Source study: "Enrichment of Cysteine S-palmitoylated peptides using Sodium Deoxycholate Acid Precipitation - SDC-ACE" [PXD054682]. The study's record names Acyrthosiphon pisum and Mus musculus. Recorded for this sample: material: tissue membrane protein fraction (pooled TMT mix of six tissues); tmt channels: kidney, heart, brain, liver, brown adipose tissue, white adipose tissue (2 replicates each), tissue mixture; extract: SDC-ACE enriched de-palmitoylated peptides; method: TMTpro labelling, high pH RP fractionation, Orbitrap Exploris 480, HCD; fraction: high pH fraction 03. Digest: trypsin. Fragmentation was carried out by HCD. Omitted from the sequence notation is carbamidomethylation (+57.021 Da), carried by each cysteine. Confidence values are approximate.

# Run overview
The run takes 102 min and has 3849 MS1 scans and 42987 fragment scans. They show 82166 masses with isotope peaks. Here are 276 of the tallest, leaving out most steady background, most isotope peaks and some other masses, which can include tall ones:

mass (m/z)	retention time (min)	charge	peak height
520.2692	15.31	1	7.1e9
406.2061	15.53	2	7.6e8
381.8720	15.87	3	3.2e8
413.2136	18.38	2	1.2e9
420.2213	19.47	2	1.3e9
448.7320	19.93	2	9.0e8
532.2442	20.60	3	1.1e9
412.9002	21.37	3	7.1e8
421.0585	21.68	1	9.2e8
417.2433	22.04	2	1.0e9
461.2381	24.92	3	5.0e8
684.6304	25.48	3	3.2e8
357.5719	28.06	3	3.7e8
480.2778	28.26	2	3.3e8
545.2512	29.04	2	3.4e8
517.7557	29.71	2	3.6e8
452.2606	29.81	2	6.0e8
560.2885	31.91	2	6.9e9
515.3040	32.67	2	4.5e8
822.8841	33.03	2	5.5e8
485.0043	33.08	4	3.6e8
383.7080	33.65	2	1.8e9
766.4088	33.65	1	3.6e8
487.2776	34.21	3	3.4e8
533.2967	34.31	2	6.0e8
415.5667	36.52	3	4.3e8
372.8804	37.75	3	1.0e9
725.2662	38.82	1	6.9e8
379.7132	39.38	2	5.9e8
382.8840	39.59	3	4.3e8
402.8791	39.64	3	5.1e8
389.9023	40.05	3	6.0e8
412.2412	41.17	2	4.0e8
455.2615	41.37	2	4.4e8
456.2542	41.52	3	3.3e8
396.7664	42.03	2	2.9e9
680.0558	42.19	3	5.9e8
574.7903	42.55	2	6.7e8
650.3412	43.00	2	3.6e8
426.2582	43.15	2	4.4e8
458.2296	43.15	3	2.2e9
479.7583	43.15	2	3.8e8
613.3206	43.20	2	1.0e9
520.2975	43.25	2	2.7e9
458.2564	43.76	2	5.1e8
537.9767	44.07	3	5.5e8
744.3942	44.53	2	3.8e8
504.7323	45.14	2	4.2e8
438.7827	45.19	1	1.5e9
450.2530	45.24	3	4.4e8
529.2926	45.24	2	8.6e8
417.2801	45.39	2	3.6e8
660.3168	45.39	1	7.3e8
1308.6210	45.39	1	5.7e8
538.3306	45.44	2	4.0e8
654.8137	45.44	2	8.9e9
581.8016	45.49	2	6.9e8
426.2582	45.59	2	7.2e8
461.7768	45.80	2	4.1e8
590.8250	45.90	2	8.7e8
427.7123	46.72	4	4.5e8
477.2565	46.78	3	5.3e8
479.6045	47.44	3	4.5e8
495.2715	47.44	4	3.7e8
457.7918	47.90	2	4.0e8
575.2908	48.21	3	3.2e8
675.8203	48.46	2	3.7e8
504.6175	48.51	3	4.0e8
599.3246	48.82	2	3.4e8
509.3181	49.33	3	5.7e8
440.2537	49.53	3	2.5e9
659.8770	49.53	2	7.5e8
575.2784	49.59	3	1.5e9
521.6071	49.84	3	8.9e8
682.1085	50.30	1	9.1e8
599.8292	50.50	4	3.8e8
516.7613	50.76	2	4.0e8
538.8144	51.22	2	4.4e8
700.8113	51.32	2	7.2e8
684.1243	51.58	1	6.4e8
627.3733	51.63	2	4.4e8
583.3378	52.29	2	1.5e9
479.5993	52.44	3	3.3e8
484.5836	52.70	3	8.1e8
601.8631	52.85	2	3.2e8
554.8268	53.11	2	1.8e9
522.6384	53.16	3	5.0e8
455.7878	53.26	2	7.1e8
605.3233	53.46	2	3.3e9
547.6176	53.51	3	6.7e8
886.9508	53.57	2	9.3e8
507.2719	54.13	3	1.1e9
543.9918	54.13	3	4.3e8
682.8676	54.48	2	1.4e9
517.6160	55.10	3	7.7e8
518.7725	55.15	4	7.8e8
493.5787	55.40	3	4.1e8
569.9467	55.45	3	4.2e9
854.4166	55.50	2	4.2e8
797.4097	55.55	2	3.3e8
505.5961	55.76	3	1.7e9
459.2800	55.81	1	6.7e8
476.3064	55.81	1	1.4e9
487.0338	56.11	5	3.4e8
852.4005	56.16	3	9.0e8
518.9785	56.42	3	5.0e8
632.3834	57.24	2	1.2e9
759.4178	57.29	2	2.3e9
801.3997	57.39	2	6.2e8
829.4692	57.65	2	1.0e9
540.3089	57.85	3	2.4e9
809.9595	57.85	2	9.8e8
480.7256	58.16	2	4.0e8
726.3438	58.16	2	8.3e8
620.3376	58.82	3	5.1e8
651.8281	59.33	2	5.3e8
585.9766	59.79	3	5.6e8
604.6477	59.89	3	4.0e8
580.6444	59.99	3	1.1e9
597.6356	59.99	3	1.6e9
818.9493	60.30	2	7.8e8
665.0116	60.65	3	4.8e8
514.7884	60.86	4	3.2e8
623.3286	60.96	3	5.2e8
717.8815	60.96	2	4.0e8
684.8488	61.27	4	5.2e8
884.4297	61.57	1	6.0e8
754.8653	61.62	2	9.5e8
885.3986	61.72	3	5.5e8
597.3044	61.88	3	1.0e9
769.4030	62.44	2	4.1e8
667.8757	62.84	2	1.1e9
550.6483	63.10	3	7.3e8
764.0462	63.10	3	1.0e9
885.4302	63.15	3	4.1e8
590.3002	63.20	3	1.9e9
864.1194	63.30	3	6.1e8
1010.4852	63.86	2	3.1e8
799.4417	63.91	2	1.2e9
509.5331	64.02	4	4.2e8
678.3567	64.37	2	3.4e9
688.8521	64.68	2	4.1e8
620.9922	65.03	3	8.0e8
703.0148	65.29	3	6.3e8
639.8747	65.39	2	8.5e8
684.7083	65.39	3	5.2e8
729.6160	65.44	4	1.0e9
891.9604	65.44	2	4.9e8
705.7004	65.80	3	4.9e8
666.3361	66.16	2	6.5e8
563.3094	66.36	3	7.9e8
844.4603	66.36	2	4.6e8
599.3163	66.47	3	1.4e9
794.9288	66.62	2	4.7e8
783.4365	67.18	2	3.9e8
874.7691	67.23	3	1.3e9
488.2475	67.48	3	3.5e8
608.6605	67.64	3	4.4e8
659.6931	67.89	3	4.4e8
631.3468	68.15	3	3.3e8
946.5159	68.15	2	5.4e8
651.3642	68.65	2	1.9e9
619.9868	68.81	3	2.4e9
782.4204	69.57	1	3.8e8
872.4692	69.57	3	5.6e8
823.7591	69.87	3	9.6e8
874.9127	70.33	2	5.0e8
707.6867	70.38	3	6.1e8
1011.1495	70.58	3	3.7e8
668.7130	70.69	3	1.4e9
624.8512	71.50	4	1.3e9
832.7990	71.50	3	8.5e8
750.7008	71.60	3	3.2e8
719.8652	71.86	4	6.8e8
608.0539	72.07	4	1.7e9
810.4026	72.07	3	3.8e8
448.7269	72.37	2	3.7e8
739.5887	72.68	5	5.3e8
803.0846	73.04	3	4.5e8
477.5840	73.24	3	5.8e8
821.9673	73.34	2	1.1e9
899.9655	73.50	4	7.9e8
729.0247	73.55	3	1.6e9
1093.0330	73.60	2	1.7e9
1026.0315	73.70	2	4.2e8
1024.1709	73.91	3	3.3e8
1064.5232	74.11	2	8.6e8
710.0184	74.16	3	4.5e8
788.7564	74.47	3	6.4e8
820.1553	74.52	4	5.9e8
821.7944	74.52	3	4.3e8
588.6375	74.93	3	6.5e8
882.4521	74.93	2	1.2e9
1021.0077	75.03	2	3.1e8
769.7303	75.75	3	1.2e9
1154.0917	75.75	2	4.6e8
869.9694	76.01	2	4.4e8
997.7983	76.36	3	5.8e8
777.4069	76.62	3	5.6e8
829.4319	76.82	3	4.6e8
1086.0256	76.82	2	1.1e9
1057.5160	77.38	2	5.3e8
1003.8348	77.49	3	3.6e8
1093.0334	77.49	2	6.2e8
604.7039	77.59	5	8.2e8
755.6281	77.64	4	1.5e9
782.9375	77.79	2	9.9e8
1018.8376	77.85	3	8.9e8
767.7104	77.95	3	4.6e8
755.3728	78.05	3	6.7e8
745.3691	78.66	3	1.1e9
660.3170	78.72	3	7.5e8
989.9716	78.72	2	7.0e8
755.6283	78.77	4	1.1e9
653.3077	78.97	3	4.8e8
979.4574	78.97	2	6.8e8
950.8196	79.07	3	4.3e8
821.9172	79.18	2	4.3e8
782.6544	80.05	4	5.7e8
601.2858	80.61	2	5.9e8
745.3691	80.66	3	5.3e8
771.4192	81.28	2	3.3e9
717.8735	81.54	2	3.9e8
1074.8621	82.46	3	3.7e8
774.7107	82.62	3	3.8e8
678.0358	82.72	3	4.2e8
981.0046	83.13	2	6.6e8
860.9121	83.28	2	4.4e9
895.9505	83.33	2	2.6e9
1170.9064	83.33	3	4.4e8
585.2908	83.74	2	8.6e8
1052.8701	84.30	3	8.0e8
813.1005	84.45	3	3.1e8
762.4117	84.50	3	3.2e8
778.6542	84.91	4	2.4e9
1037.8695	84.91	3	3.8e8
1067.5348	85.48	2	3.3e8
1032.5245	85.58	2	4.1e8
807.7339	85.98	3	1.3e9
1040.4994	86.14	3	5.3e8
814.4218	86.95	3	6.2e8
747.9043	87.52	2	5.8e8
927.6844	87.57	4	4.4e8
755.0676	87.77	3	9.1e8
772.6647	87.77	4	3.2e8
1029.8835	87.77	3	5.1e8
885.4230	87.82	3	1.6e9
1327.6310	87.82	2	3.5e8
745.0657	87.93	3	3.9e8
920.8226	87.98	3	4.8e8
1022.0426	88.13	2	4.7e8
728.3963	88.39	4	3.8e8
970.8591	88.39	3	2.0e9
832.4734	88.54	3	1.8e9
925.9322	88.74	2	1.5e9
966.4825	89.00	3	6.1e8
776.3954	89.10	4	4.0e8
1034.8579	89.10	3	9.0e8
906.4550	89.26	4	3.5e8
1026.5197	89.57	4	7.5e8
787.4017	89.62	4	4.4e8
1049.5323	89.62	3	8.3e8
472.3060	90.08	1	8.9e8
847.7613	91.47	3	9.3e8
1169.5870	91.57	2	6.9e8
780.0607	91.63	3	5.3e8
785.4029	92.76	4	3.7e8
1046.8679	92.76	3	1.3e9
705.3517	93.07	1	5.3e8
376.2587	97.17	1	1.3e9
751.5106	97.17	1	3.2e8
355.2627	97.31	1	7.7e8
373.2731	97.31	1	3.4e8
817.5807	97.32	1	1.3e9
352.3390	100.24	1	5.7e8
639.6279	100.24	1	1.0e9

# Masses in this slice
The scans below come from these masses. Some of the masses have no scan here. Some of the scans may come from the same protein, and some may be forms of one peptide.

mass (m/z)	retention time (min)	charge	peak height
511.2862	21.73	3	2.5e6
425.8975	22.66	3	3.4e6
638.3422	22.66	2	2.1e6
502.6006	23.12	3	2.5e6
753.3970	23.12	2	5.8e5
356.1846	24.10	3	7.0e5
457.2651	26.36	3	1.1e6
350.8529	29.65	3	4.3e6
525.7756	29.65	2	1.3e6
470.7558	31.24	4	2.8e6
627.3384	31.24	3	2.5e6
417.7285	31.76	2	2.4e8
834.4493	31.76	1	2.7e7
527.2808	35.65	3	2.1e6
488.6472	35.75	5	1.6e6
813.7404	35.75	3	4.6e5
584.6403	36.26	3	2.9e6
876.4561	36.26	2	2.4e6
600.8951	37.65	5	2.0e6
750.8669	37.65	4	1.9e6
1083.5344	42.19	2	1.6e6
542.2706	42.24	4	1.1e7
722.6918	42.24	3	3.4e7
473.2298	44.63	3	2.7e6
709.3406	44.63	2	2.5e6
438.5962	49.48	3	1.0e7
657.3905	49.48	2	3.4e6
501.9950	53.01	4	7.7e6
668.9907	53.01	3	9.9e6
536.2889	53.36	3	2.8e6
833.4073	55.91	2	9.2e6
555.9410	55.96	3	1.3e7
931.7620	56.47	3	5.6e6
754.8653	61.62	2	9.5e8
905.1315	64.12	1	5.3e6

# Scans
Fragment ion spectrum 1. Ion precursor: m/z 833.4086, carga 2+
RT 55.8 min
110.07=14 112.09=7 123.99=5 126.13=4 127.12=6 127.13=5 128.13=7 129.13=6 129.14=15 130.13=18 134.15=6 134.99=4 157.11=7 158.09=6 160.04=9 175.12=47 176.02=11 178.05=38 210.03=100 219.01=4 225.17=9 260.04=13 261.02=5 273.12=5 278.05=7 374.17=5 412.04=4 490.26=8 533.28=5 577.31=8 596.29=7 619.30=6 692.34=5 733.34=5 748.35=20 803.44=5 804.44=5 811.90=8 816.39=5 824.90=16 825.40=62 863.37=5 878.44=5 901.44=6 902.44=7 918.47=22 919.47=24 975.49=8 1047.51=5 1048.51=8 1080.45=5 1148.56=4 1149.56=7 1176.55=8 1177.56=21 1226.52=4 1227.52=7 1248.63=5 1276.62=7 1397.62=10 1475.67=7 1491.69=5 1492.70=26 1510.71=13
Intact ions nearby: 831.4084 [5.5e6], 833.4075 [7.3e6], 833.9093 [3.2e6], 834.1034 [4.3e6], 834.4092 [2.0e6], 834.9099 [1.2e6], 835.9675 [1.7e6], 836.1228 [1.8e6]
Fragment assignments: 175.12 = y1 | 490.26 = y4 | 619.30 = y5 | 748.35 = y6 | 863.37 = y7 | 1226.52 = y10 | 803.44 = b7 | 918.47 = b8 | 1047.51 = b9 | 1176.55 = b10 | 1491.69 = b13 | 157.11 = y1-18 | 158.09 = y1-17 | 273.12 = y2-17 | 374.17 = y3-17 | 901.44 = b8-17 | 1148.56 = a10 | 824.90 = precursor-17^2 | 112.09 = imm(R-17) | 804.44 = b7 13C | 902.44 = b8-17 13C | 919.47 = b8 13C
Plausible peptides: {"RIGIFSEN(deam)EEVTDR": "fairly confident"}

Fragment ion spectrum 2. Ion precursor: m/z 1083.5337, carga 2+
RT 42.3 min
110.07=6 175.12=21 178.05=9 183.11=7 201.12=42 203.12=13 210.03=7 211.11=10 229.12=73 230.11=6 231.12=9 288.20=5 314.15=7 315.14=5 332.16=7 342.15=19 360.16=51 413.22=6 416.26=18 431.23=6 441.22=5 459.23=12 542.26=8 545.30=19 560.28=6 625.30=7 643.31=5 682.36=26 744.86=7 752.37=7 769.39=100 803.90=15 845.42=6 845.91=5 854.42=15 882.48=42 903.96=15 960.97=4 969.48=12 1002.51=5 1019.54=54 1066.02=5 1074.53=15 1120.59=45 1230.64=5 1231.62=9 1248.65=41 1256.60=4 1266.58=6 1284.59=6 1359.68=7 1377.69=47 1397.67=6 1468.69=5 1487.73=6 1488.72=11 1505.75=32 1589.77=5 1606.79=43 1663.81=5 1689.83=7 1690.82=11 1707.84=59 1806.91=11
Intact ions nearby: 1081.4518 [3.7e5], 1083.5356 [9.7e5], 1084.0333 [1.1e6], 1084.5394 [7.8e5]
Fragment assignments: 175.12 = y1 | 288.20 = y2 | 416.26 = y3 | 545.30 = y4 | 682.36 = y5 | 769.39 = y6 | 882.48 = y7 | 1019.54 = y8 | 1120.59 = y9 | 1248.65 = y10 | 1377.69 = y11 | 1505.75 = y12 | 1606.79 = y13 | 803.90 = y13^2 | 1707.84 = y14 | 854.42 = y14^2 | 1806.91 = y15 | 903.96 = y15^2 | 969.48 = y16^2 | 229.12 = b2 | 360.16 = b3 | 459.23 = b4 | 560.28 = b5 | 1284.59 = b11 | 1397.67 = b12 | 752.37 = y6-17 | 1002.51 = y8-17 | 1230.64 = y10-18 | 1231.62 = y10-17 | 1359.68 = y11-18 | 1487.73 = y12-18 | 1488.72 = y12-17 | 744.86 = y12-17^2 | 1589.77 = y13-17 | 1689.83 = y14-18 | 1690.82 = y14-17 | 845.42 = y14-18^2 | 845.91 = y14-17^2 | 960.97 = y16-17^2 | 211.11 = b2-18 | 342.15 = b3-18 | 441.22 = b4-18 | 542.26 = b5-18 | 643.31 = b6-18 | 1266.58 = b11-18 | 201.12 = a2 | 332.16 = a3 | 431.23 = a4 | 1256.60 = a11 | 1074.53 = precursor-18^2 | 203.12 = int(VM-28) | 230.11 = int(TQ) | 231.12 = int(VM) | 110.07 = imm(H)
Plausible peptides: {"EVMVTTQEQTHISHEQIR": "confident"}

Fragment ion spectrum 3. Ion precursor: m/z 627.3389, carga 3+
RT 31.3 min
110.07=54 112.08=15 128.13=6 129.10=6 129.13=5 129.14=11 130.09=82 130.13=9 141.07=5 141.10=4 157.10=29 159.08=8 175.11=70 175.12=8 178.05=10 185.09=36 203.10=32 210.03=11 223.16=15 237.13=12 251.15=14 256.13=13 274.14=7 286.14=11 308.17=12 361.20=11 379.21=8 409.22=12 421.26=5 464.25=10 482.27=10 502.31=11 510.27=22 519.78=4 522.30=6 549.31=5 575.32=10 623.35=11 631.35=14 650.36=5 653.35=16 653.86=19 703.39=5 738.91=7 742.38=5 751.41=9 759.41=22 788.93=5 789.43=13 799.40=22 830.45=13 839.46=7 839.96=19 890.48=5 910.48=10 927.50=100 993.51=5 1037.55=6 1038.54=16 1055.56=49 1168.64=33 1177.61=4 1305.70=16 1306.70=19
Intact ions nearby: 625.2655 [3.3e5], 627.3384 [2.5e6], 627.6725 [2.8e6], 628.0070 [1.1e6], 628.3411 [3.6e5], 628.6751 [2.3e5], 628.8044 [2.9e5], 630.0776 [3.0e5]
Fragment assignments: 502.31 = y4 | 631.35 = y5 | 759.41 = y6 | 830.45 = y7 | 927.50 = y8 | 464.25 = y8^2 | 1055.56 = y9 | 1168.64 = y10 | 1305.70 = y11 | 653.35 = y11^2 | 788.93 = y14^2 | 839.46 = y15^2 | 203.10 = b2 | 129.10 = y1-18 | 130.09 = y1-17 | 742.38 = y6-17 | 910.48 = y8-17 | 1037.55 = y9-18 | 1038.54 = y9-17 | 185.09 = b2-18 | 286.14 = b3-18 | 175.11 = a2 | 223.16 = int(HI-28) | 237.13 = int(VH) | 251.15 = int(HI) | 256.13 = int(TTA-18) | 274.14 = int(TTA) | 308.17 = int(AVH) | 379.21 = int(HIQ) | 409.22 = int(TAVH) | 421.26 = int(AVHI) | 110.07 = imm(H) | 653.86 = y11^2 13C | 1306.70 = y11 13C
Plausible peptides: {"TTTTAVHIQPAQEQARK": "confident"}

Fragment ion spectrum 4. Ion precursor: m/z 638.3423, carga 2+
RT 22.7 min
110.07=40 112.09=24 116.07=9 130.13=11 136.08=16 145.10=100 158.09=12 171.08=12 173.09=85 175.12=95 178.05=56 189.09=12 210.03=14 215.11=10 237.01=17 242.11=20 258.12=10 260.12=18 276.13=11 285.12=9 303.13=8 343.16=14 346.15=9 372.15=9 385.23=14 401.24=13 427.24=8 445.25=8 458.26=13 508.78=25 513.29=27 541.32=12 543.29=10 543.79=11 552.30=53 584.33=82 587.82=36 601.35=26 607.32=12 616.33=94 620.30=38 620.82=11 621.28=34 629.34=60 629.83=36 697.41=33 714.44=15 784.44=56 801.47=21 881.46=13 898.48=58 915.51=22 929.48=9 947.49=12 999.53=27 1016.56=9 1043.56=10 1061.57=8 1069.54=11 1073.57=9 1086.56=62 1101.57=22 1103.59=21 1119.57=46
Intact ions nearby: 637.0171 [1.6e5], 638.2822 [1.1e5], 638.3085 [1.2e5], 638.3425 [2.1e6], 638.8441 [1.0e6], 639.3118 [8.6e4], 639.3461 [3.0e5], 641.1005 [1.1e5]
Fragment assignments: 175.12 = y1 | 601.35 = y5 | 714.44 = y6 | 801.47 = y7 | 401.24 = y7^2 | 915.51 = y8 | 458.26 = y8^2 | 1016.56 = y9 | 508.78 = y9^2 | 1103.59 = y10 | 552.30 = y10^2 | 587.82 = y11^2 | 173.09 = b2 | 260.12 = b3 | 1101.57 = b11 | 158.09 = y1-17 | 385.23 = y3-17 | 513.29 = y4-17 | 584.33 = y5-17 | 697.41 = y6-17 | 784.44 = y7-17 | 898.48 = y8-17 | 999.53 = y9-17 | 1086.56 = y10-17 | 543.29 = y10-18^2 | 543.79 = y10-17^2 | 242.11 = b3-18 | 343.16 = b4-18 | 145.10 = a2 | 1073.57 = a11 | 629.34 = precursor-18^2 | 629.83 = precursor-17^2 | 171.08 = int(ST-18) | 189.09 = int(ST) | 285.12 = int(STN-18) | 303.13 = int(STN) | 427.24 = int(AQAR) | 112.09 = imm(R-17)
Plausible peptides: {"TASTNSIAQARR": "confident"}

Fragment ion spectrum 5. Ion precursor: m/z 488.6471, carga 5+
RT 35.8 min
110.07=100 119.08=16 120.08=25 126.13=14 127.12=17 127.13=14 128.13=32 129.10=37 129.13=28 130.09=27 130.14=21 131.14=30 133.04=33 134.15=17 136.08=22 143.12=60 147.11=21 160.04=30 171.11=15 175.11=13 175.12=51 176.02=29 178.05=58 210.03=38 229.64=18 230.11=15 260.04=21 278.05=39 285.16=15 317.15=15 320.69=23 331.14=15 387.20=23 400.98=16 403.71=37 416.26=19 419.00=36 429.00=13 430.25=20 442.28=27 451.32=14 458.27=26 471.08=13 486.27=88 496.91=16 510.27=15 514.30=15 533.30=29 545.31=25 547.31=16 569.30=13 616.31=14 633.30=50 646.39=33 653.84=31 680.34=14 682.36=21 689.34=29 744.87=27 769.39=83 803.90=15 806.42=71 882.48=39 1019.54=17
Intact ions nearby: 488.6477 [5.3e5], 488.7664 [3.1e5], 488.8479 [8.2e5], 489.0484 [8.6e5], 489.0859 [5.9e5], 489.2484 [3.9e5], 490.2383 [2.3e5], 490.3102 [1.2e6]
Against scan 2, the neutral mass is about 273.15 Da heavier. Shared peaks include that scan's y1, y3, y4, y5, y6, y7, y8 and y13^2. Shifted by that mass: that scan's b3 to 633.30 (b5 here).
Fragment assignments: 175.12 = y1 | 416.26 = y3 | 545.31 = y4 | 682.36 = y5 | 769.39 = y6 | 882.48 = y7 | 1019.54 = y8 | 510.27 = y8^2 | 689.34 = y11^2 | 803.90 = y13^2 | 387.20 = b3 | 486.27 = b4 | 633.30 = b5 | 317.15 = b5^2 | 616.31 = y10-17^2 | 680.34 = y11-18^2 | 744.87 = y12-17^2 | 569.30 = b5-64 | 458.27 = a4 | 110.07 = imm(H)
Plausible peptides: {"TREVM(ox)VTTQEQTHISHEQIR": "confident"}

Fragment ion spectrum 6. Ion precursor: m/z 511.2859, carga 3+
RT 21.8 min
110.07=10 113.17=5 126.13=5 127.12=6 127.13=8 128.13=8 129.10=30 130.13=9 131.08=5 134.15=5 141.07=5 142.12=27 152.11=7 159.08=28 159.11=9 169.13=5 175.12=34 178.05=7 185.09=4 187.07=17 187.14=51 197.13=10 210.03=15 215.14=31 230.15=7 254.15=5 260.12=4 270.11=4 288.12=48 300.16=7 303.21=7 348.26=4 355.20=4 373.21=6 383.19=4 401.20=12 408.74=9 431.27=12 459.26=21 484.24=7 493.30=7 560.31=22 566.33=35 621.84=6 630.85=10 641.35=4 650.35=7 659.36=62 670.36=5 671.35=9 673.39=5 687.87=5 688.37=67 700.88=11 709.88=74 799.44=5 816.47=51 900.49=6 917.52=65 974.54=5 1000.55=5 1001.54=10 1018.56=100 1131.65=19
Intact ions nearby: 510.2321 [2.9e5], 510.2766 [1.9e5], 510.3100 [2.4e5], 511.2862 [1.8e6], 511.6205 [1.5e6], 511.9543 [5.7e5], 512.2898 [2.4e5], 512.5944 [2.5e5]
Fragment assignments: 175.12 = y1 | 303.21 = y2 | 431.27 = y3 | 560.31 = y4 | 688.37 = y5 | 816.47 = y6 | 408.74 = y6^2 | 917.52 = y7 | 459.26 = y7^2 | 1018.56 = y8 | 1131.65 = y9 | 566.33 = y9^2 | 630.85 = y10^2 | 659.36 = y11^2 | 709.88 = y12^2 | 215.14 = b2 | 401.20 = b4 | 670.36 = y5-18 | 671.35 = y5-17 | 799.44 = y6-17 | 900.49 = y7-17 | 1000.55 = y8-18 | 1001.54 = y8-17 | 621.84 = y10-18^2 | 650.35 = y11-18^2 | 700.88 = y12-18^2 | 197.13 = b2-18 | 254.15 = b3-18 | 383.19 = b4-18 | 187.14 = a2 | 373.21 = a4 | 131.08 = int(TG-28) | 141.07 = int(TG-18) | 159.08 = int(TG) | 187.07 = int(GE) | 230.15 = int(TK) | 270.11 = int(TGE-18) | 288.12 = int(TGE) | 300.16 = int(GEI)
Plausible peptides: {"ITGEITTKQEQKR": "confident"}

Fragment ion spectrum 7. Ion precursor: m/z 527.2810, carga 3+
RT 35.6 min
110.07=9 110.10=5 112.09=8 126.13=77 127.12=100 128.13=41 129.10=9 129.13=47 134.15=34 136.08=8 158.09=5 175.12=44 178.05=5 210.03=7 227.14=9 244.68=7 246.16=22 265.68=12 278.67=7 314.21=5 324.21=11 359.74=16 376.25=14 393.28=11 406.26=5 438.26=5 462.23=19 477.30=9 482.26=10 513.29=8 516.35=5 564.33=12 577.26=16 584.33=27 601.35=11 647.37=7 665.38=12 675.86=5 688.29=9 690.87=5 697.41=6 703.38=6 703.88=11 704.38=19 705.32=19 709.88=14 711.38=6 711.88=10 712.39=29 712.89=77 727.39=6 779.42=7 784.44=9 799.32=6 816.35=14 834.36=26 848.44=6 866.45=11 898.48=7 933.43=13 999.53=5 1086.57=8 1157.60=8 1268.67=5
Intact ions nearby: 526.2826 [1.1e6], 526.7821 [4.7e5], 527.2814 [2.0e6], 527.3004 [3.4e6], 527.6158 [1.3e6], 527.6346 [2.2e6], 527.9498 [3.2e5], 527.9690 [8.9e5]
Fragment assignments: 175.12 = y1 | 601.35 = y5 | 158.09 = y1-17 | 513.29 = y4-17 | 584.33 = y5-17 | 697.41 = y6-17 | 784.44 = y7-17 | 898.48 = y8-17 | 999.53 = y9-17 | 1086.57 = y10-17 | 1157.60 = y11-17 | 112.09 = imm(R-17)
Plausible peptides: {"SSKTASTNSIAQARR selected as M+2": "tentative", "SSKTASTN(deam)SIAQARR selected as M+1": "doubtful"}

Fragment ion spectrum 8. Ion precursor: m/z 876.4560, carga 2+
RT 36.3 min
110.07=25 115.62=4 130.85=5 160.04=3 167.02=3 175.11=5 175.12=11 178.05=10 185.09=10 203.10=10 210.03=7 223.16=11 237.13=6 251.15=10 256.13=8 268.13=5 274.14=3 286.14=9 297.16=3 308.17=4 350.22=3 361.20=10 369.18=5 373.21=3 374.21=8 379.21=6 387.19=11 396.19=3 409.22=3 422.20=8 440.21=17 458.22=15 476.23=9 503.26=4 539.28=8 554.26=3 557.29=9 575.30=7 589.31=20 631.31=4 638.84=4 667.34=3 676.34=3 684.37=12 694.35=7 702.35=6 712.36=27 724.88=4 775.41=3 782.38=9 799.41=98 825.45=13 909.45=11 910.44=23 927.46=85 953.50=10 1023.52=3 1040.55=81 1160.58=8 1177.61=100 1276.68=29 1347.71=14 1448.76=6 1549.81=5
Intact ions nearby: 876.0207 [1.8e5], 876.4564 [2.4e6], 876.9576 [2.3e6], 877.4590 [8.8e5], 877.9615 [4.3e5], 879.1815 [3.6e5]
Relative to scan 3, this peptide measures about 128.10 Da lighter. The peaks in common include scan 3's b2. Shifted by that mass: scan 3's y4 to 374.21 (y3 here), y5 to 503.26 (y4 here), y6 to 631.31 (y5 here), y7 to 702.35 (y6 here), y8 to 799.41 (y7 here).
Fragment assignments: 175.12 = y1 | 374.21 = y3 | 503.26 = y4 | 631.31 = y5 | 702.35 = y6 | 799.41 = y7 | 927.46 = y8 | 1040.55 = y9 | 1177.61 = y10 | 589.31 = y10^2 | 1276.68 = y11 | 638.84 = y11^2 | 1347.71 = y12 | 1448.76 = y13 | 724.88 = y13^2 | 1549.81 = y14 | 775.41 = y14^2 | 203.10 = b2 | 476.23 = b5 | 575.30 = b6 | 712.36 = b7 | 825.45 = b8 | 953.50 = b9 | 782.38 = y7-17 | 909.45 = y8-18 | 910.44 = y8-17 | 1023.52 = y9-17 | 1160.58 = y10-17 | 185.09 = b2-18 | 286.14 = b3-18 | 387.19 = b4-18 | 458.22 = b5-18 | 557.29 = b6-18 | 694.35 = b7-18 | 175.11 = a2 | 684.37 = a7 | 223.16 = int(HI-28) | 237.13 = int(VH) | 251.15 = int(HI) | 256.13 = int(TTA-18) | 274.14 = int(TTA) | 297.16 = int(QPA) | 308.17 = int(AVH) | 350.22 = int(VHI) | 373.21 = int(TTAV) | 379.21 = int(HIQ) | 409.22 = int(TAVH) | 554.26 = int(PAQEQ) | 110.07 = imm(H)
Plausible peptides: {"TTTTAVHIQPAQEQAR": "confident"}

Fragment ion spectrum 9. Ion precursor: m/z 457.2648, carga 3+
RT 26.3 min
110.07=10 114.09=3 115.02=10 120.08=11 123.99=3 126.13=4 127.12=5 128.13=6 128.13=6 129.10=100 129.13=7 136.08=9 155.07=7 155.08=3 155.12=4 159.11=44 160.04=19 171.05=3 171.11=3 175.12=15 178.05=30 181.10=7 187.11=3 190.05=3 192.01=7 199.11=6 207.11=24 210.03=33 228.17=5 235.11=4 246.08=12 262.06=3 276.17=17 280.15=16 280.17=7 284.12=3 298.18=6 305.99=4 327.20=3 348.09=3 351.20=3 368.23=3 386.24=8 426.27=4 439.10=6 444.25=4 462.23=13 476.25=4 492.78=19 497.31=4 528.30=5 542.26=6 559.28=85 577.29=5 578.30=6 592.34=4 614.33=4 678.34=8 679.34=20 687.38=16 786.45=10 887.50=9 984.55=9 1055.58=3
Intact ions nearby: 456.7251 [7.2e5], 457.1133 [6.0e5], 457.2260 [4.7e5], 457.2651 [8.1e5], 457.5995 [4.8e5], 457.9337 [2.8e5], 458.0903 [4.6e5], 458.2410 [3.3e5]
Fragment assignments: 175.12 = y1 | 276.17 = y2 | 462.23 = y4 | 559.28 = y5 | 280.15 = y5^2 | 687.38 = y6 | 786.45 = y7 | 887.50 = y8 | 444.25 = y8^2 | 984.55 = y9 | 492.78 = y9^2 | 1055.58 = y10 | 528.30 = y10^2 | 592.34 = y11^2 | 187.11 = b2 | 386.24 = b4 | 542.26 = y5-17 | 298.18 = b3-17 | 368.23 = b4-18 | 159.11 = a2 | 155.08 = int(PG) | 171.11 = int(PT-28) | 181.10 = int(PT-18) | 199.11 = int(PT) | 228.17 = int(VK) | 284.12 = int(PGE) | 426.27 = int(PTVK)
Plausible peptides: {"SVKAPTVKPGETR": "confident"}

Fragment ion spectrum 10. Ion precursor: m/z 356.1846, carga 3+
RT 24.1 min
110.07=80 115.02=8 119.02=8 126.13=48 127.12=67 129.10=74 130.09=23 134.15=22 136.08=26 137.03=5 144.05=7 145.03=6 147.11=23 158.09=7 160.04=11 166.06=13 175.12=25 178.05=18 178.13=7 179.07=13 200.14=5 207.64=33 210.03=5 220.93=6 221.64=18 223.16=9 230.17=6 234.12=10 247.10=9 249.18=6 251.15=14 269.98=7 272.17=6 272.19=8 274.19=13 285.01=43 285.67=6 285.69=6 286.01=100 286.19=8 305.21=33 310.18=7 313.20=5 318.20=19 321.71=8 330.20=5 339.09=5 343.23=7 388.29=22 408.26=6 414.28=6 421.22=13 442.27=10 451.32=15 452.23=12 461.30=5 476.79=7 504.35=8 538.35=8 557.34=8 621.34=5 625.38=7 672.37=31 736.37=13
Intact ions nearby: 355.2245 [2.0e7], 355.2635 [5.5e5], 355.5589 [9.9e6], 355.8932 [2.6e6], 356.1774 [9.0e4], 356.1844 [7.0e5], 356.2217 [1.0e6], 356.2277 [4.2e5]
Fragment assignments: 175.12 = y1 | 274.19 = y2 | 421.22 = y3 | 621.34 = y5 | 736.37 = y6 | 158.09 = y1-17 | 557.34 = y5-64 | 672.37 = y6-64
Plausible peptides: {"MAKDTVM(ox)VR": "fairly confident"}

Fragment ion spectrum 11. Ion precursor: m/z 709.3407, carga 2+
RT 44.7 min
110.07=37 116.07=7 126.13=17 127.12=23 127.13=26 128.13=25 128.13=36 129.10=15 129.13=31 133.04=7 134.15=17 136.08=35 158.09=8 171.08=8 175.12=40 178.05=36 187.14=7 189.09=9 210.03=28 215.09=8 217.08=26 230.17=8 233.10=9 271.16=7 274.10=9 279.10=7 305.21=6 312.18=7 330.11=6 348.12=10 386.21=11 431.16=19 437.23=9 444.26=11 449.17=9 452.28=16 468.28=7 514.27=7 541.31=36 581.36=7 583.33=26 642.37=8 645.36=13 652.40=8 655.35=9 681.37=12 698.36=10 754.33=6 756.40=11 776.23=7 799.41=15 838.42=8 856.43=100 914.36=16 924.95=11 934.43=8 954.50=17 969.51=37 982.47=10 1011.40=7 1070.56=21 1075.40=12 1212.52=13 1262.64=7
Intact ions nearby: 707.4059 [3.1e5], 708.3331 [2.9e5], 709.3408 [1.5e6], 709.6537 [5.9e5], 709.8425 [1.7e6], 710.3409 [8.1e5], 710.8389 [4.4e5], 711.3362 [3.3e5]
Fragment assignments: 175.12 = y1 | 312.18 = y2 | 583.33 = y5 | 698.36 = y6 | 799.41 = y7 | 856.43 = y8 | 969.51 = y9 | 1070.56 = y10 | 217.08 = b2 | 348.12 = b3 | 449.17 = b4 | 158.09 = y1-17 | 838.42 = y8-18 | 330.11 = b3-18 | 431.16 = b4-18 | 189.09 = a2 | 274.10 = int(GTD) | 110.07 = imm(H)
Plausible peptides: {"TDMTIGTDSALHR": "confident"}

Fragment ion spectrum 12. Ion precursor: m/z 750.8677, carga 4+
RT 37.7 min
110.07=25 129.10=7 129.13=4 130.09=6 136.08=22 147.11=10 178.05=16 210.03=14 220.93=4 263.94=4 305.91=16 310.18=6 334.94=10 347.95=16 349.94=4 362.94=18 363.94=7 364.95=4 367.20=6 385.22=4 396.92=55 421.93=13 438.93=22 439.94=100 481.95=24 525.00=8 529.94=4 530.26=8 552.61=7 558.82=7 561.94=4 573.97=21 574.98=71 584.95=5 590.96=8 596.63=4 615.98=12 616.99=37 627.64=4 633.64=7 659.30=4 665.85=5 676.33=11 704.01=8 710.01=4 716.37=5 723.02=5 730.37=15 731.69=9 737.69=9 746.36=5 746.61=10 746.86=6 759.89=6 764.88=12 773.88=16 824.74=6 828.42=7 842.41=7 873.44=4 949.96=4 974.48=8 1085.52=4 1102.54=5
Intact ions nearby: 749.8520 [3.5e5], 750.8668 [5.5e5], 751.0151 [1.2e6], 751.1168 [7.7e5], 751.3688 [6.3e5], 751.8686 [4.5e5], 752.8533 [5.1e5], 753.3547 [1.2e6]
Fragment assignments: 147.11 = y1 | 310.18 = y2 | 367.20 = y3 | 530.26 = y4 | 659.30 = y5 | 873.44 = y7 | 974.48 = y8 | 1102.54 = y9 | 385.22 = b3 | 665.85 = b11^2 | 730.37 = b12^2 | 773.88 = b13^2 | 842.41 = b14^2 | 561.94 = b14^3 | 590.96 = b15^3 | 949.96 = b16^2 | 633.64 = b16^3 | 676.33 = b17^3 | 710.01 = b18^3 | 129.10 = y1-18 | 130.09 = y1-17 | 1085.52 = y9-17 | 764.88 = b13-18^2 | 746.36 = precursor-18^4 | 746.61 = precursor-17^4 | 110.07 = imm(H) | 136.08 = imm(Y) | 746.86 = precursor-17^4 13C
Plausible peptides: {"VREPREPTHVEESHSQQTTLEYGYK": "confident"}

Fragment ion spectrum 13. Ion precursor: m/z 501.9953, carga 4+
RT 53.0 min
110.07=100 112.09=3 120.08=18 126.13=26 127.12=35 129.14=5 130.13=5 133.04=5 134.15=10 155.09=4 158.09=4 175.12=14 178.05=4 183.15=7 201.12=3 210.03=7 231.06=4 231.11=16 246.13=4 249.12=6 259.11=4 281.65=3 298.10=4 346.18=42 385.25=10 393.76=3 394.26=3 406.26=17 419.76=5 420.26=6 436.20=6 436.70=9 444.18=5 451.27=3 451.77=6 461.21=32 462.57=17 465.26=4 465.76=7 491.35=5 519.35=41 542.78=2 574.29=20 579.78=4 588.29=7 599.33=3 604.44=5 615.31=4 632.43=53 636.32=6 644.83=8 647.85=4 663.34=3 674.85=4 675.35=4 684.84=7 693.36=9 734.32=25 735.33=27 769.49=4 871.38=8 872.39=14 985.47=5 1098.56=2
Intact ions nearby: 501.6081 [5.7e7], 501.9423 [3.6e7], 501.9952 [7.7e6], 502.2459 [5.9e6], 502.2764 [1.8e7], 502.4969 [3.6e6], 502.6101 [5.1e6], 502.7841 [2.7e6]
Fragment assignments: 175.12 = y1 | 246.13 = y3^2 | 281.65 = y4^2 | 231.11 = y5^3 | 588.29 = y9^2 | 644.83 = y10^2 | 693.36 = y11^2 | 462.57 = y11^3 | 158.09 = y1-17 | 579.78 = y9-17^2 | 636.32 = y10-17^2 | 684.84 = y11-17^2 | 259.11 = b2-18 | 249.12 = a2 | 112.09 = imm(R-17) | 120.08 = imm(F) | 133.04 = imm(C(cam))
Plausible peptides: {"EFDDLPLAEQREACRR": "fairly confident"}

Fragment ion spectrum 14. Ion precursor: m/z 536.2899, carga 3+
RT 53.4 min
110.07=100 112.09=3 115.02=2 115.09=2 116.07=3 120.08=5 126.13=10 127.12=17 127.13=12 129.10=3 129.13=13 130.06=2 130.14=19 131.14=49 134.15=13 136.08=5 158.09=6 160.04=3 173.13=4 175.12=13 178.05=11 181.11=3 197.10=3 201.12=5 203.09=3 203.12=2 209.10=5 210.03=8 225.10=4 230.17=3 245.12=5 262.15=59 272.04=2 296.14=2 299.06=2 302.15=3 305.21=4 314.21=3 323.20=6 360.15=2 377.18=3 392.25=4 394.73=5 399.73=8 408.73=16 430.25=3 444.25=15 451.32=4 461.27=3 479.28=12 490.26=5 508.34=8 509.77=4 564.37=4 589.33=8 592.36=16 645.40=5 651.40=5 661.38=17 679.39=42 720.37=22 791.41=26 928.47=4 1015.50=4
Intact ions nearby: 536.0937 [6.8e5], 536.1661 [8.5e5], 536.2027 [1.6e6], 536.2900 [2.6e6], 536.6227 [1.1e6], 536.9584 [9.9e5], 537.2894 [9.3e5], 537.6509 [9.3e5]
Fragment assignments: no ion series assigned
Plausible peptides: unknown

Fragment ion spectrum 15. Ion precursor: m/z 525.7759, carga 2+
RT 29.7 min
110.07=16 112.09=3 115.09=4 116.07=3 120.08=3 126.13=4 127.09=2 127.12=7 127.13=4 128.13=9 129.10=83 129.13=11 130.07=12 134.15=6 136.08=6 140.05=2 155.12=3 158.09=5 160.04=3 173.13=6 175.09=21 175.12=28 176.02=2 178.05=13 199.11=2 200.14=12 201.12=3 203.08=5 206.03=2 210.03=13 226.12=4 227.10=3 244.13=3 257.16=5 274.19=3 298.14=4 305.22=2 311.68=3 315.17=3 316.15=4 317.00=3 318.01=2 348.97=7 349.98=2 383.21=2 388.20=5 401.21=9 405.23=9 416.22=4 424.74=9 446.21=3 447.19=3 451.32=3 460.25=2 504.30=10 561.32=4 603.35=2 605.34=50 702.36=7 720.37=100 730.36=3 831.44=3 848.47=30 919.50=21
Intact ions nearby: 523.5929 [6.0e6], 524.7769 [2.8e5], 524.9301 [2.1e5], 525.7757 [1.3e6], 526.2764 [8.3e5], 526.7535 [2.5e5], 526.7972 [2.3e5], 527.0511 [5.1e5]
Against scan 10, this peptide measures about 15.99 Da lighter. The peaks in common include scan 10's y1 and y2. Shifted by that mass: that scan's y3 to 405.23, y5 to 605.34, y6 to 720.37.
Fragment assignments: 175.12 = y1 | 274.19 = y2 | 405.23 = y3 | 504.30 = y4 | 605.34 = y5 | 720.37 = y6 | 848.47 = y7 | 424.74 = y7^2 | 919.50 = y8 | 460.25 = y8^2 | 203.08 = b2 | 446.21 = b4 | 158.09 = y1-17 | 257.16 = y2-17 | 388.20 = y3-17 | 702.36 = y6-18 | 831.44 = y7-17 | 416.22 = y7-17^2 | 175.09 = a2 | 173.13 = int(TV-28) | 200.14 = int(AK) | 201.12 = int(TV) | 244.13 = int(KD) | 298.14 = int(DTV-18) | 315.17 = int(AKD) | 316.15 = int(DTV) | 447.19 = int(DTVM) | 112.09 = imm(R-17)
Plausible peptides: {"MAKDTVMVR": "confident"}

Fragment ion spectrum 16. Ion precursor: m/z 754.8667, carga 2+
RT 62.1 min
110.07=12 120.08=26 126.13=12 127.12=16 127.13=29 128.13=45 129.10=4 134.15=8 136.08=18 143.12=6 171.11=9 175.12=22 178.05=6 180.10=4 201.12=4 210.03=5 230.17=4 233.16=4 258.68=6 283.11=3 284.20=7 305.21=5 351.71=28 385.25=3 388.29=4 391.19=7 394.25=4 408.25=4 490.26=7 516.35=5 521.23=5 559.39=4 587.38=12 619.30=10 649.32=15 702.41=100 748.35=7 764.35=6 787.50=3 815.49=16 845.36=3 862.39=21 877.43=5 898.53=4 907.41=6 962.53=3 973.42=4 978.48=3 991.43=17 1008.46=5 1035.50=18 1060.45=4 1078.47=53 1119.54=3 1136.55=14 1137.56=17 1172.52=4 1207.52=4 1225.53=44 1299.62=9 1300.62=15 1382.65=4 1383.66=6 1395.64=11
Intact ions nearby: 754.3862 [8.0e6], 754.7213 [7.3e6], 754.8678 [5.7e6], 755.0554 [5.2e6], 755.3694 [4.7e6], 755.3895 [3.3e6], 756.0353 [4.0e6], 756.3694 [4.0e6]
Relative to scan 1, this peptide measures about 157.08 Da lighter. Recurring here: scan 1's y1, y4, y5 and y6.
Fragment assignments: 175.12 = y1 | 391.19 = y3 | 490.26 = y4 | 619.30 = y5 | 748.35 = y6 | 862.39 = y7 | 991.43 = y8 | 1078.47 = y9 | 1225.53 = y10 | 1395.64 = y12 | 171.11 = b2 | 284.20 = b3 | 845.36 = y7-17 | 973.42 = y8-18 | 1060.45 = y9-18 | 1207.52 = y10-18 | 143.12 = a2 | 120.08 = imm(F)
Plausible peptides: {"IGIFSENEEVTDR": "confident"}

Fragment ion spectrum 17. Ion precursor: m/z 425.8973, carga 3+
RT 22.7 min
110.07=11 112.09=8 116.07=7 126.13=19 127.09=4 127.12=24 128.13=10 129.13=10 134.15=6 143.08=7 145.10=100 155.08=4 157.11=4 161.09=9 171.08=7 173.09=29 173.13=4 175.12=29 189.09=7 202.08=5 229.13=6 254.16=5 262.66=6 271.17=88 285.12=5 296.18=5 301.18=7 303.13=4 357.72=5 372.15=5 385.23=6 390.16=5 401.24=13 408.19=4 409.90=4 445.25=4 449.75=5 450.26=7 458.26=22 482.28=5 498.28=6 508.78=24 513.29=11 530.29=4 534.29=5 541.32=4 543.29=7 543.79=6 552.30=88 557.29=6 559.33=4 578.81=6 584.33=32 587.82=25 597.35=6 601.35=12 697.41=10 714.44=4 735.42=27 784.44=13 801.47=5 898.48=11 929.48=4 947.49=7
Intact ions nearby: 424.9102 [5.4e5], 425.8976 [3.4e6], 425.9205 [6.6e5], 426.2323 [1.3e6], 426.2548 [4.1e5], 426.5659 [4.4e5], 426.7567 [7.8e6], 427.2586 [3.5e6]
Same neutral mass as scan 4, in a different charge state and at about the same time. Recurring here: that scan's y5, y6, y7, y7^2, y8^2, y9^2, y10^2 and y11^2.
Fragment assignments: 175.12 = y1 | 601.35 = y5 | 301.18 = y5^2 | 714.44 = y6 | 357.72 = y6^2 | 801.47 = y7 | 401.24 = y7^2 | 458.26 = y8^2 | 508.78 = y9^2 | 552.30 = y10^2 | 587.82 = y11^2 | 173.09 = b2 | 157.11 = y1-18 | 385.23 = y3-17 | 513.29 = y4-17 | 584.33 = y5-17 | 697.41 = y6-17 | 784.44 = y7-17 | 898.48 = y8-17 | 449.75 = y8-17^2 | 543.29 = y10-18^2 | 543.79 = y10-17^2 | 578.81 = y11-18^2 | 155.08 = b2-18 | 145.10 = a2 | 161.09 = int(ST-28) | 171.08 = int(ST-18) | 189.09 = int(ST) | 202.08 = int(NS) | 285.12 = int(STN-18) | 303.13 = int(STN) | 390.16 = int(STNS) | 112.09 = imm(R-17)
Plausible peptides: {"TASTNSIAQARR": "confident"}

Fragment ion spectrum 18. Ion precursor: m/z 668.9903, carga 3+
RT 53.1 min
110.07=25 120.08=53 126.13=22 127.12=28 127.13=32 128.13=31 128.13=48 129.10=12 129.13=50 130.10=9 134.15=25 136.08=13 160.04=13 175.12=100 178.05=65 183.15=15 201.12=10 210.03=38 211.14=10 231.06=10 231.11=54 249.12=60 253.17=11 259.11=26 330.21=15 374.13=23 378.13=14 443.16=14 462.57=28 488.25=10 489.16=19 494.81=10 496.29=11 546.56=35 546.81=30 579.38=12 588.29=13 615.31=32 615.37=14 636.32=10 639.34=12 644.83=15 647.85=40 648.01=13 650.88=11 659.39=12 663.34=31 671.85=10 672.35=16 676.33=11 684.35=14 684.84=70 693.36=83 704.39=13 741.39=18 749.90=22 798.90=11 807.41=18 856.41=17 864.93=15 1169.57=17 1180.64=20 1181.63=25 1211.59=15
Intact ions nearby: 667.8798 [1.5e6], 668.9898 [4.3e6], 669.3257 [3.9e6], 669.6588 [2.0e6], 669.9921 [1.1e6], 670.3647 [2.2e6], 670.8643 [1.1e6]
Same neutral mass as scan 13, in a different charge state and at about the same time. The peaks in common include scan 13's y1, y9^2, y10^2 and y11^2.
Fragment assignments: 175.12 = y1 | 488.25 = y7^2 | 588.29 = y9^2 | 644.83 = y10^2 | 693.36 = y11^2 | 749.90 = y12^2 | 807.41 = y13^2 | 864.93 = y14^2 | 636.32 = y10-17^2 | 684.35 = y11-18^2 | 684.84 = y11-17^2 | 741.39 = y12-17^2 | 798.90 = y13-17^2 | 856.41 = y14-17^2 | 259.11 = b2-18 | 374.13 = b3-18 | 489.16 = b4-18 | 249.12 = a2 | 378.13 = int(FDD) | 120.08 = imm(F)
Plausible peptides: {"EFDDLPLAEQREACRR": "confident"}

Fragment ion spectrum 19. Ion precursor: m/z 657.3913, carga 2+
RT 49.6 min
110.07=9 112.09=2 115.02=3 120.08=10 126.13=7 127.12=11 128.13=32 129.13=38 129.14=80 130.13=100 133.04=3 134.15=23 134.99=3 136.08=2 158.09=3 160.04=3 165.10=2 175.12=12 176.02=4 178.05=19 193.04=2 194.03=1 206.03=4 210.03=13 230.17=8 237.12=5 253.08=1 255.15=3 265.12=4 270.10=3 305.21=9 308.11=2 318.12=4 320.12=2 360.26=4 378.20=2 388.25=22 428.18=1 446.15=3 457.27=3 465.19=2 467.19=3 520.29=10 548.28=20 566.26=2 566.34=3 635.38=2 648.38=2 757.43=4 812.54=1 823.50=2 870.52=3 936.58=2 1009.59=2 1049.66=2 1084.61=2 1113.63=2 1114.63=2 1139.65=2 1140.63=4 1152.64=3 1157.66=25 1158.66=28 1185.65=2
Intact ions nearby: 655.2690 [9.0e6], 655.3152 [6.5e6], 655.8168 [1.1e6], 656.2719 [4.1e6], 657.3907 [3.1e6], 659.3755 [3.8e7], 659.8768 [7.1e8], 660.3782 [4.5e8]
Fragment assignments: 175.12 = y1 | 757.43 = y7 | 870.52 = y8 | 1139.65 = b11 | 158.09 = y1-17 | 1009.59 = y9-17 | 823.50 = b8-17 | 648.38 = precursor-18^2 | 112.09 = imm(R-17)
Plausible peptides: {"STVRIGLIQGNR": "fairly confident"}

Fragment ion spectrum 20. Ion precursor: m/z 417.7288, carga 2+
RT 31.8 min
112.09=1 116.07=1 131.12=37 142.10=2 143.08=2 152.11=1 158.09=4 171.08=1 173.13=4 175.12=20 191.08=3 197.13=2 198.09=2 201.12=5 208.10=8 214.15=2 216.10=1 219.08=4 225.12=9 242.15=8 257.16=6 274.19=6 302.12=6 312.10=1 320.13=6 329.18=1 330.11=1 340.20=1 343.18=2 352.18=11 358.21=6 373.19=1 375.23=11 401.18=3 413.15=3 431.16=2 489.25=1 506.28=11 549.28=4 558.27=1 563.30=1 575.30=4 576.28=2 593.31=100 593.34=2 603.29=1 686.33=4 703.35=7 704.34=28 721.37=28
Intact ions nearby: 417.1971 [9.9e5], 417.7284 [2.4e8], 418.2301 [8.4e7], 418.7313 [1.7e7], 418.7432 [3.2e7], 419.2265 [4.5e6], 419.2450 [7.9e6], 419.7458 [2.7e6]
Fragment assignments: 175.12 = y1 | 274.19 = y2 | 375.23 = y3 | 506.28 = y4 | 593.31 = y5 | 721.37 = y6 | 242.15 = b2 | 329.18 = b3 | 158.09 = y1-17 | 257.16 = y2-17 | 358.21 = y3-17 | 489.25 = y4-17 | 575.30 = y5-18 | 576.28 = y5-17 | 703.35 = y6-18 | 704.34 = y6-17 | 352.18 = y6-18^2 | 225.12 = b2-17 | 214.15 = a2 | 173.13 = int(TV-28) | 191.08 = int(SM-28) | 198.09 = int(QS-18) | 201.12 = int(TV) | 216.10 = int(QS) | 219.08 = int(SM) | 302.12 = int(SMT-18) | 320.13 = int(SMT) | 112.09 = imm(R-17)
Plausible peptides: {"LQSMTVR": "confident"}

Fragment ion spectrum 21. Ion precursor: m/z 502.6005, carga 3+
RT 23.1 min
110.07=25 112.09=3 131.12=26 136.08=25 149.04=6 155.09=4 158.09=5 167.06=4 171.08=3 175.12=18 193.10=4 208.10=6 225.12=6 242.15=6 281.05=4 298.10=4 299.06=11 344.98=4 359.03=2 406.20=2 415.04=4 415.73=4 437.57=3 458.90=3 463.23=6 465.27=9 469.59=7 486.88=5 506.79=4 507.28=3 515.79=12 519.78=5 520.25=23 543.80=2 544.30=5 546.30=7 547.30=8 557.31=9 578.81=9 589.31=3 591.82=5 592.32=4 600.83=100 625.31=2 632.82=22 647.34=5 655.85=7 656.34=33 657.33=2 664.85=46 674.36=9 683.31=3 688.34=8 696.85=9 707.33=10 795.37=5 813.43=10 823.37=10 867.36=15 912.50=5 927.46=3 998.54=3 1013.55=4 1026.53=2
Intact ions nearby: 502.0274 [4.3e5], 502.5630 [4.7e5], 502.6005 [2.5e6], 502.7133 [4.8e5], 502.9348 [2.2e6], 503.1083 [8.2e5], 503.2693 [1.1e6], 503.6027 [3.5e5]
Fragment assignments: 175.12 = y1 | 546.30 = y5 | 674.36 = y6 | 415.73 = y7^2 | 465.27 = y8^2 | 515.79 = y9^2 | 589.31 = y10^2 | 632.82 = y11^2 | 696.85 = y12^2 | 242.15 = b2 | 158.09 = y1-17 | 656.34 = y6-18 | 657.33 = y6-17 | 813.43 = y7-17 | 912.50 = y8-17 | 1013.55 = y9-17 | 506.79 = y9-18^2 | 507.28 = y9-17^2 | 557.31 = y10-64^2 | 600.83 = y11-64^2 | 664.85 = y12-64^2 | 688.34 = y12-17^2 | 225.12 = b2-17 | 112.09 = imm(R-17)
Plausible peptides: {"LQSM(ox)TVRQGSQVR": "confident"}

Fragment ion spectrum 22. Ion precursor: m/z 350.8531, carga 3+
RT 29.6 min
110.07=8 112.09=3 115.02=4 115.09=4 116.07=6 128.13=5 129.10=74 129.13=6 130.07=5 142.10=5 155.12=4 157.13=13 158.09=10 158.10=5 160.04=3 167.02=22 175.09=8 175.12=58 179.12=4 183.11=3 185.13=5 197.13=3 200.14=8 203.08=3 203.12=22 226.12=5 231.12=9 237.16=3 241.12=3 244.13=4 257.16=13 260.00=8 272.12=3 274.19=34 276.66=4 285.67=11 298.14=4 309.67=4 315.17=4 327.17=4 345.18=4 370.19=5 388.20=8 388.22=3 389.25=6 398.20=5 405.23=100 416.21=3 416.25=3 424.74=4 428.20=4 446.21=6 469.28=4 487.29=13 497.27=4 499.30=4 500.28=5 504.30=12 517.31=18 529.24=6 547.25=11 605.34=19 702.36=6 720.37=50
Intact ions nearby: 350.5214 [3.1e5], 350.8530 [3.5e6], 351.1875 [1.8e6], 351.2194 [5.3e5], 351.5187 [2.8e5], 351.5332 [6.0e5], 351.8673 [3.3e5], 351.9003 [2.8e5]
The same neutral mass as scan 15, at another charge and at about the same time. Recurring here: that scan's b4, y1, y2, y3, y4, y5, y6 and y7^2.
Fragment assignments: 175.12 = y1 | 274.19 = y2 | 405.23 = y3 | 504.30 = y4 | 605.34 = y5 | 720.37 = y6 | 424.74 = y7^2 | 203.08 = b2 | 446.21 = b4 | 547.25 = b5 | 158.09 = y1-17 | 257.16 = y2-17 | 388.20 = y3-17 | 702.36 = y6-18 | 428.20 = b4-18 | 529.24 = b5-18 | 175.09 = a2 | 345.18 = precursor-17^3 | 200.14 = int(AK) | 203.12 = int(VM-28) | 231.12 = int(VM) | 244.13 = int(KD) | 315.17 = int(AKD) | 416.21 = int(AKDT) | 112.09 = imm(R-17)
Plausible peptides: {"MAKDTVMVR": "confident"}

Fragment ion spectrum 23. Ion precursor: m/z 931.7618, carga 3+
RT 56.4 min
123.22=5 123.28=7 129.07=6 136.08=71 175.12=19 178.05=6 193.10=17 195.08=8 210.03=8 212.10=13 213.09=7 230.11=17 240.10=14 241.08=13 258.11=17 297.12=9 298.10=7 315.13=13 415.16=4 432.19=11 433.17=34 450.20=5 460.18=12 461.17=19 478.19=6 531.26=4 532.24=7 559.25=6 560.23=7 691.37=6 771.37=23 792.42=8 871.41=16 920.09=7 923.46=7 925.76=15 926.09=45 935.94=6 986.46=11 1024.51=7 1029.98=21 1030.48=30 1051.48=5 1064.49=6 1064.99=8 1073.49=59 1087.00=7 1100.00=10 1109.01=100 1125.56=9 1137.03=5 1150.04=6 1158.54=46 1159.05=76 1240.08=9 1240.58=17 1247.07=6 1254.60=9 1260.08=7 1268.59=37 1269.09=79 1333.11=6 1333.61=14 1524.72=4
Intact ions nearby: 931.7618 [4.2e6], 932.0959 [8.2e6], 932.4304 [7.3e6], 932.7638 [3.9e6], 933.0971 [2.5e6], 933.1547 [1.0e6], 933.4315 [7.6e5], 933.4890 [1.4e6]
Fragment assignments: 175.12 = y1 | 691.37 = y6 | 792.42 = y7 | 923.46 = y8 | 1024.51 = y9 | 1125.56 = y10 | 1254.60 = y11 | 771.37 = y13^2 | 871.41 = y15^2 | 935.94 = y16^2 | 986.46 = y17^2 | 1029.98 = y18^2 | 1073.49 = y19^2 | 1109.01 = y20^2 | 1158.54 = y21^2 | 1240.08 = y22^2 | 1268.59 = y23^2 | 1333.11 = y24^2 | 258.11 = b2 | 315.13 = b3 | 478.19 = b4 | 1524.72 = y13-17 | 1064.49 = y19-18^2 | 1064.99 = y19-17^2 | 1100.00 = y20-18^2 | 1150.04 = y21-17^2 | 1260.08 = y23-17^2 | 240.10 = b2-18 | 241.08 = b2-17 | 297.12 = b3-18 | 298.10 = b3-17 | 460.18 = b4-18 | 461.17 = b4-17 | 559.25 = b5-18 | 560.23 = b5-17 | 230.11 = a2 | 450.20 = a4 | 925.76 = precursor-18^3 | 926.09 = precursor-17^3 | 136.08 = imm(Y) | 1030.48 = y18^2 13C | 1159.05 = y21^2 13C | 1240.58 = y22^2 13C | 1269.09 = y23^2 13C | 1333.61 = y24^2 13C
Plausible peptides: {"QEGYVASSTEAEMRETTMTSSTQIR": "confident"}

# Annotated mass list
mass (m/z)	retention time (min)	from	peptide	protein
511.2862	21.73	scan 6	ITGEITTKQEQKR	Ttn
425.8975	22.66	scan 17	TASTNSIAQARR	Gng12
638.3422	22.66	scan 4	TASTNSIAQARR	Gng12
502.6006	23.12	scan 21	LQSM(ox)TVRQGSQVR	Ttn
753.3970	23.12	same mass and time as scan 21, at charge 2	LQSM(ox)TVRQGSQVR	Ttn
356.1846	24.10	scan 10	MAKDTVM(ox)VR	Ttn
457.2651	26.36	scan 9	SVKAPTVKPGETR	Ttn
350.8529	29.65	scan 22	MAKDTVMVR	Ttn
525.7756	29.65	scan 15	MAKDTVMVR	Ttn
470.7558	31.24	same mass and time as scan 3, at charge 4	TTTTAVHIQPAQEQARK	Ttn
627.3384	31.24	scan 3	TTTTAVHIQPAQEQARK	Ttn
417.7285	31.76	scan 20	LQSMTVR	Ttn
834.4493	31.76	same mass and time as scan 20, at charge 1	LQSMTVR	Ttn
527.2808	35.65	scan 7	SSKTASTNSIAQARR selected as M+2 (uncertain)	Gng12, if the peptide is right
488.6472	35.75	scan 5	TREVM(ox)VTTQEQTHISHEQIR	Ttn
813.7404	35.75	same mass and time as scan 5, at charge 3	TREVM(ox)VTTQEQTHISHEQIR	Ttn
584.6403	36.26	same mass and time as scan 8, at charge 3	TTTTAVHIQPAQEQAR	Ttn
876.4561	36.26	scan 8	TTTTAVHIQPAQEQAR	Ttn
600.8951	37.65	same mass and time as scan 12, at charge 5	VREPREPTHVEESHSQQTTLEYGYK	Ttn
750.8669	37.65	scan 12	VREPREPTHVEESHSQQTTLEYGYK	Ttn
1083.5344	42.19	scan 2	EVMVTTQEQTHISHEQIR	Ttn
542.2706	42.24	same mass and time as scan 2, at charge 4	EVMVTTQEQTHISHEQIR	Ttn
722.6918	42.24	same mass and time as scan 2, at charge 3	EVMVTTQEQTHISHEQIR	Ttn
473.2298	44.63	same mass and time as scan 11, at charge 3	TDMTIGTDSALHR	Pfkm (or a close relative)
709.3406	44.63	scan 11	TDMTIGTDSALHR	Pfkm (or a close relative)
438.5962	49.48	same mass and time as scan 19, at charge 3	STVRIGLIQGNR	Pfkm
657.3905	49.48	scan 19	STVRIGLIQGNR	Pfkm
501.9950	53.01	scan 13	EFDDLPLAEQREACRR	Atp2a1
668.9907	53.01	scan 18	EFDDLPLAEQREACRR	Atp2a1
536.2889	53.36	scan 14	unlabelled	-
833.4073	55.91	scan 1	RIGIFSEN(deam)EEVTDR	Atp2a1
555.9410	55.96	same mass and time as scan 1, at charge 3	RIGIFSEN(deam)EEVTDR	Atp2a1
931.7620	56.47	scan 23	QEGYVASSTEAEMRETTMTSSTQIR	Ttn
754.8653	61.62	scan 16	IGIFSENEEVTDR	Atp2a1
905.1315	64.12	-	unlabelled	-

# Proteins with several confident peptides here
- Scans 1, 13, 16 and 18: 3 peptides of Sarcoplasmic/endoplasmic reticulum calcium ATPase 1 (Atp2a1, Q8R429). These scans cover residues 638-651 and 657-672 of its 994 residues.
- Scans 2, 3, 5, 6, 8, 9, 10, 12, 15, 20, 21, 22 and 23: 11 peptides of Titin (Ttn, A2ASS6). These scans cover residues 110-122, 346-370, 452-468, 494-513, 538-550, 715-739, 859-871 and 1231-1239 of its 35213 residues.
- Scans 11 and 19: 2 peptides of ATP-dependent 6-phosphofructokinase, muscle type (Pfkm, P47857). These scans cover residues 172-184 and 421-432 of its 780 residues. 1 of the peptides could also come from a close relative.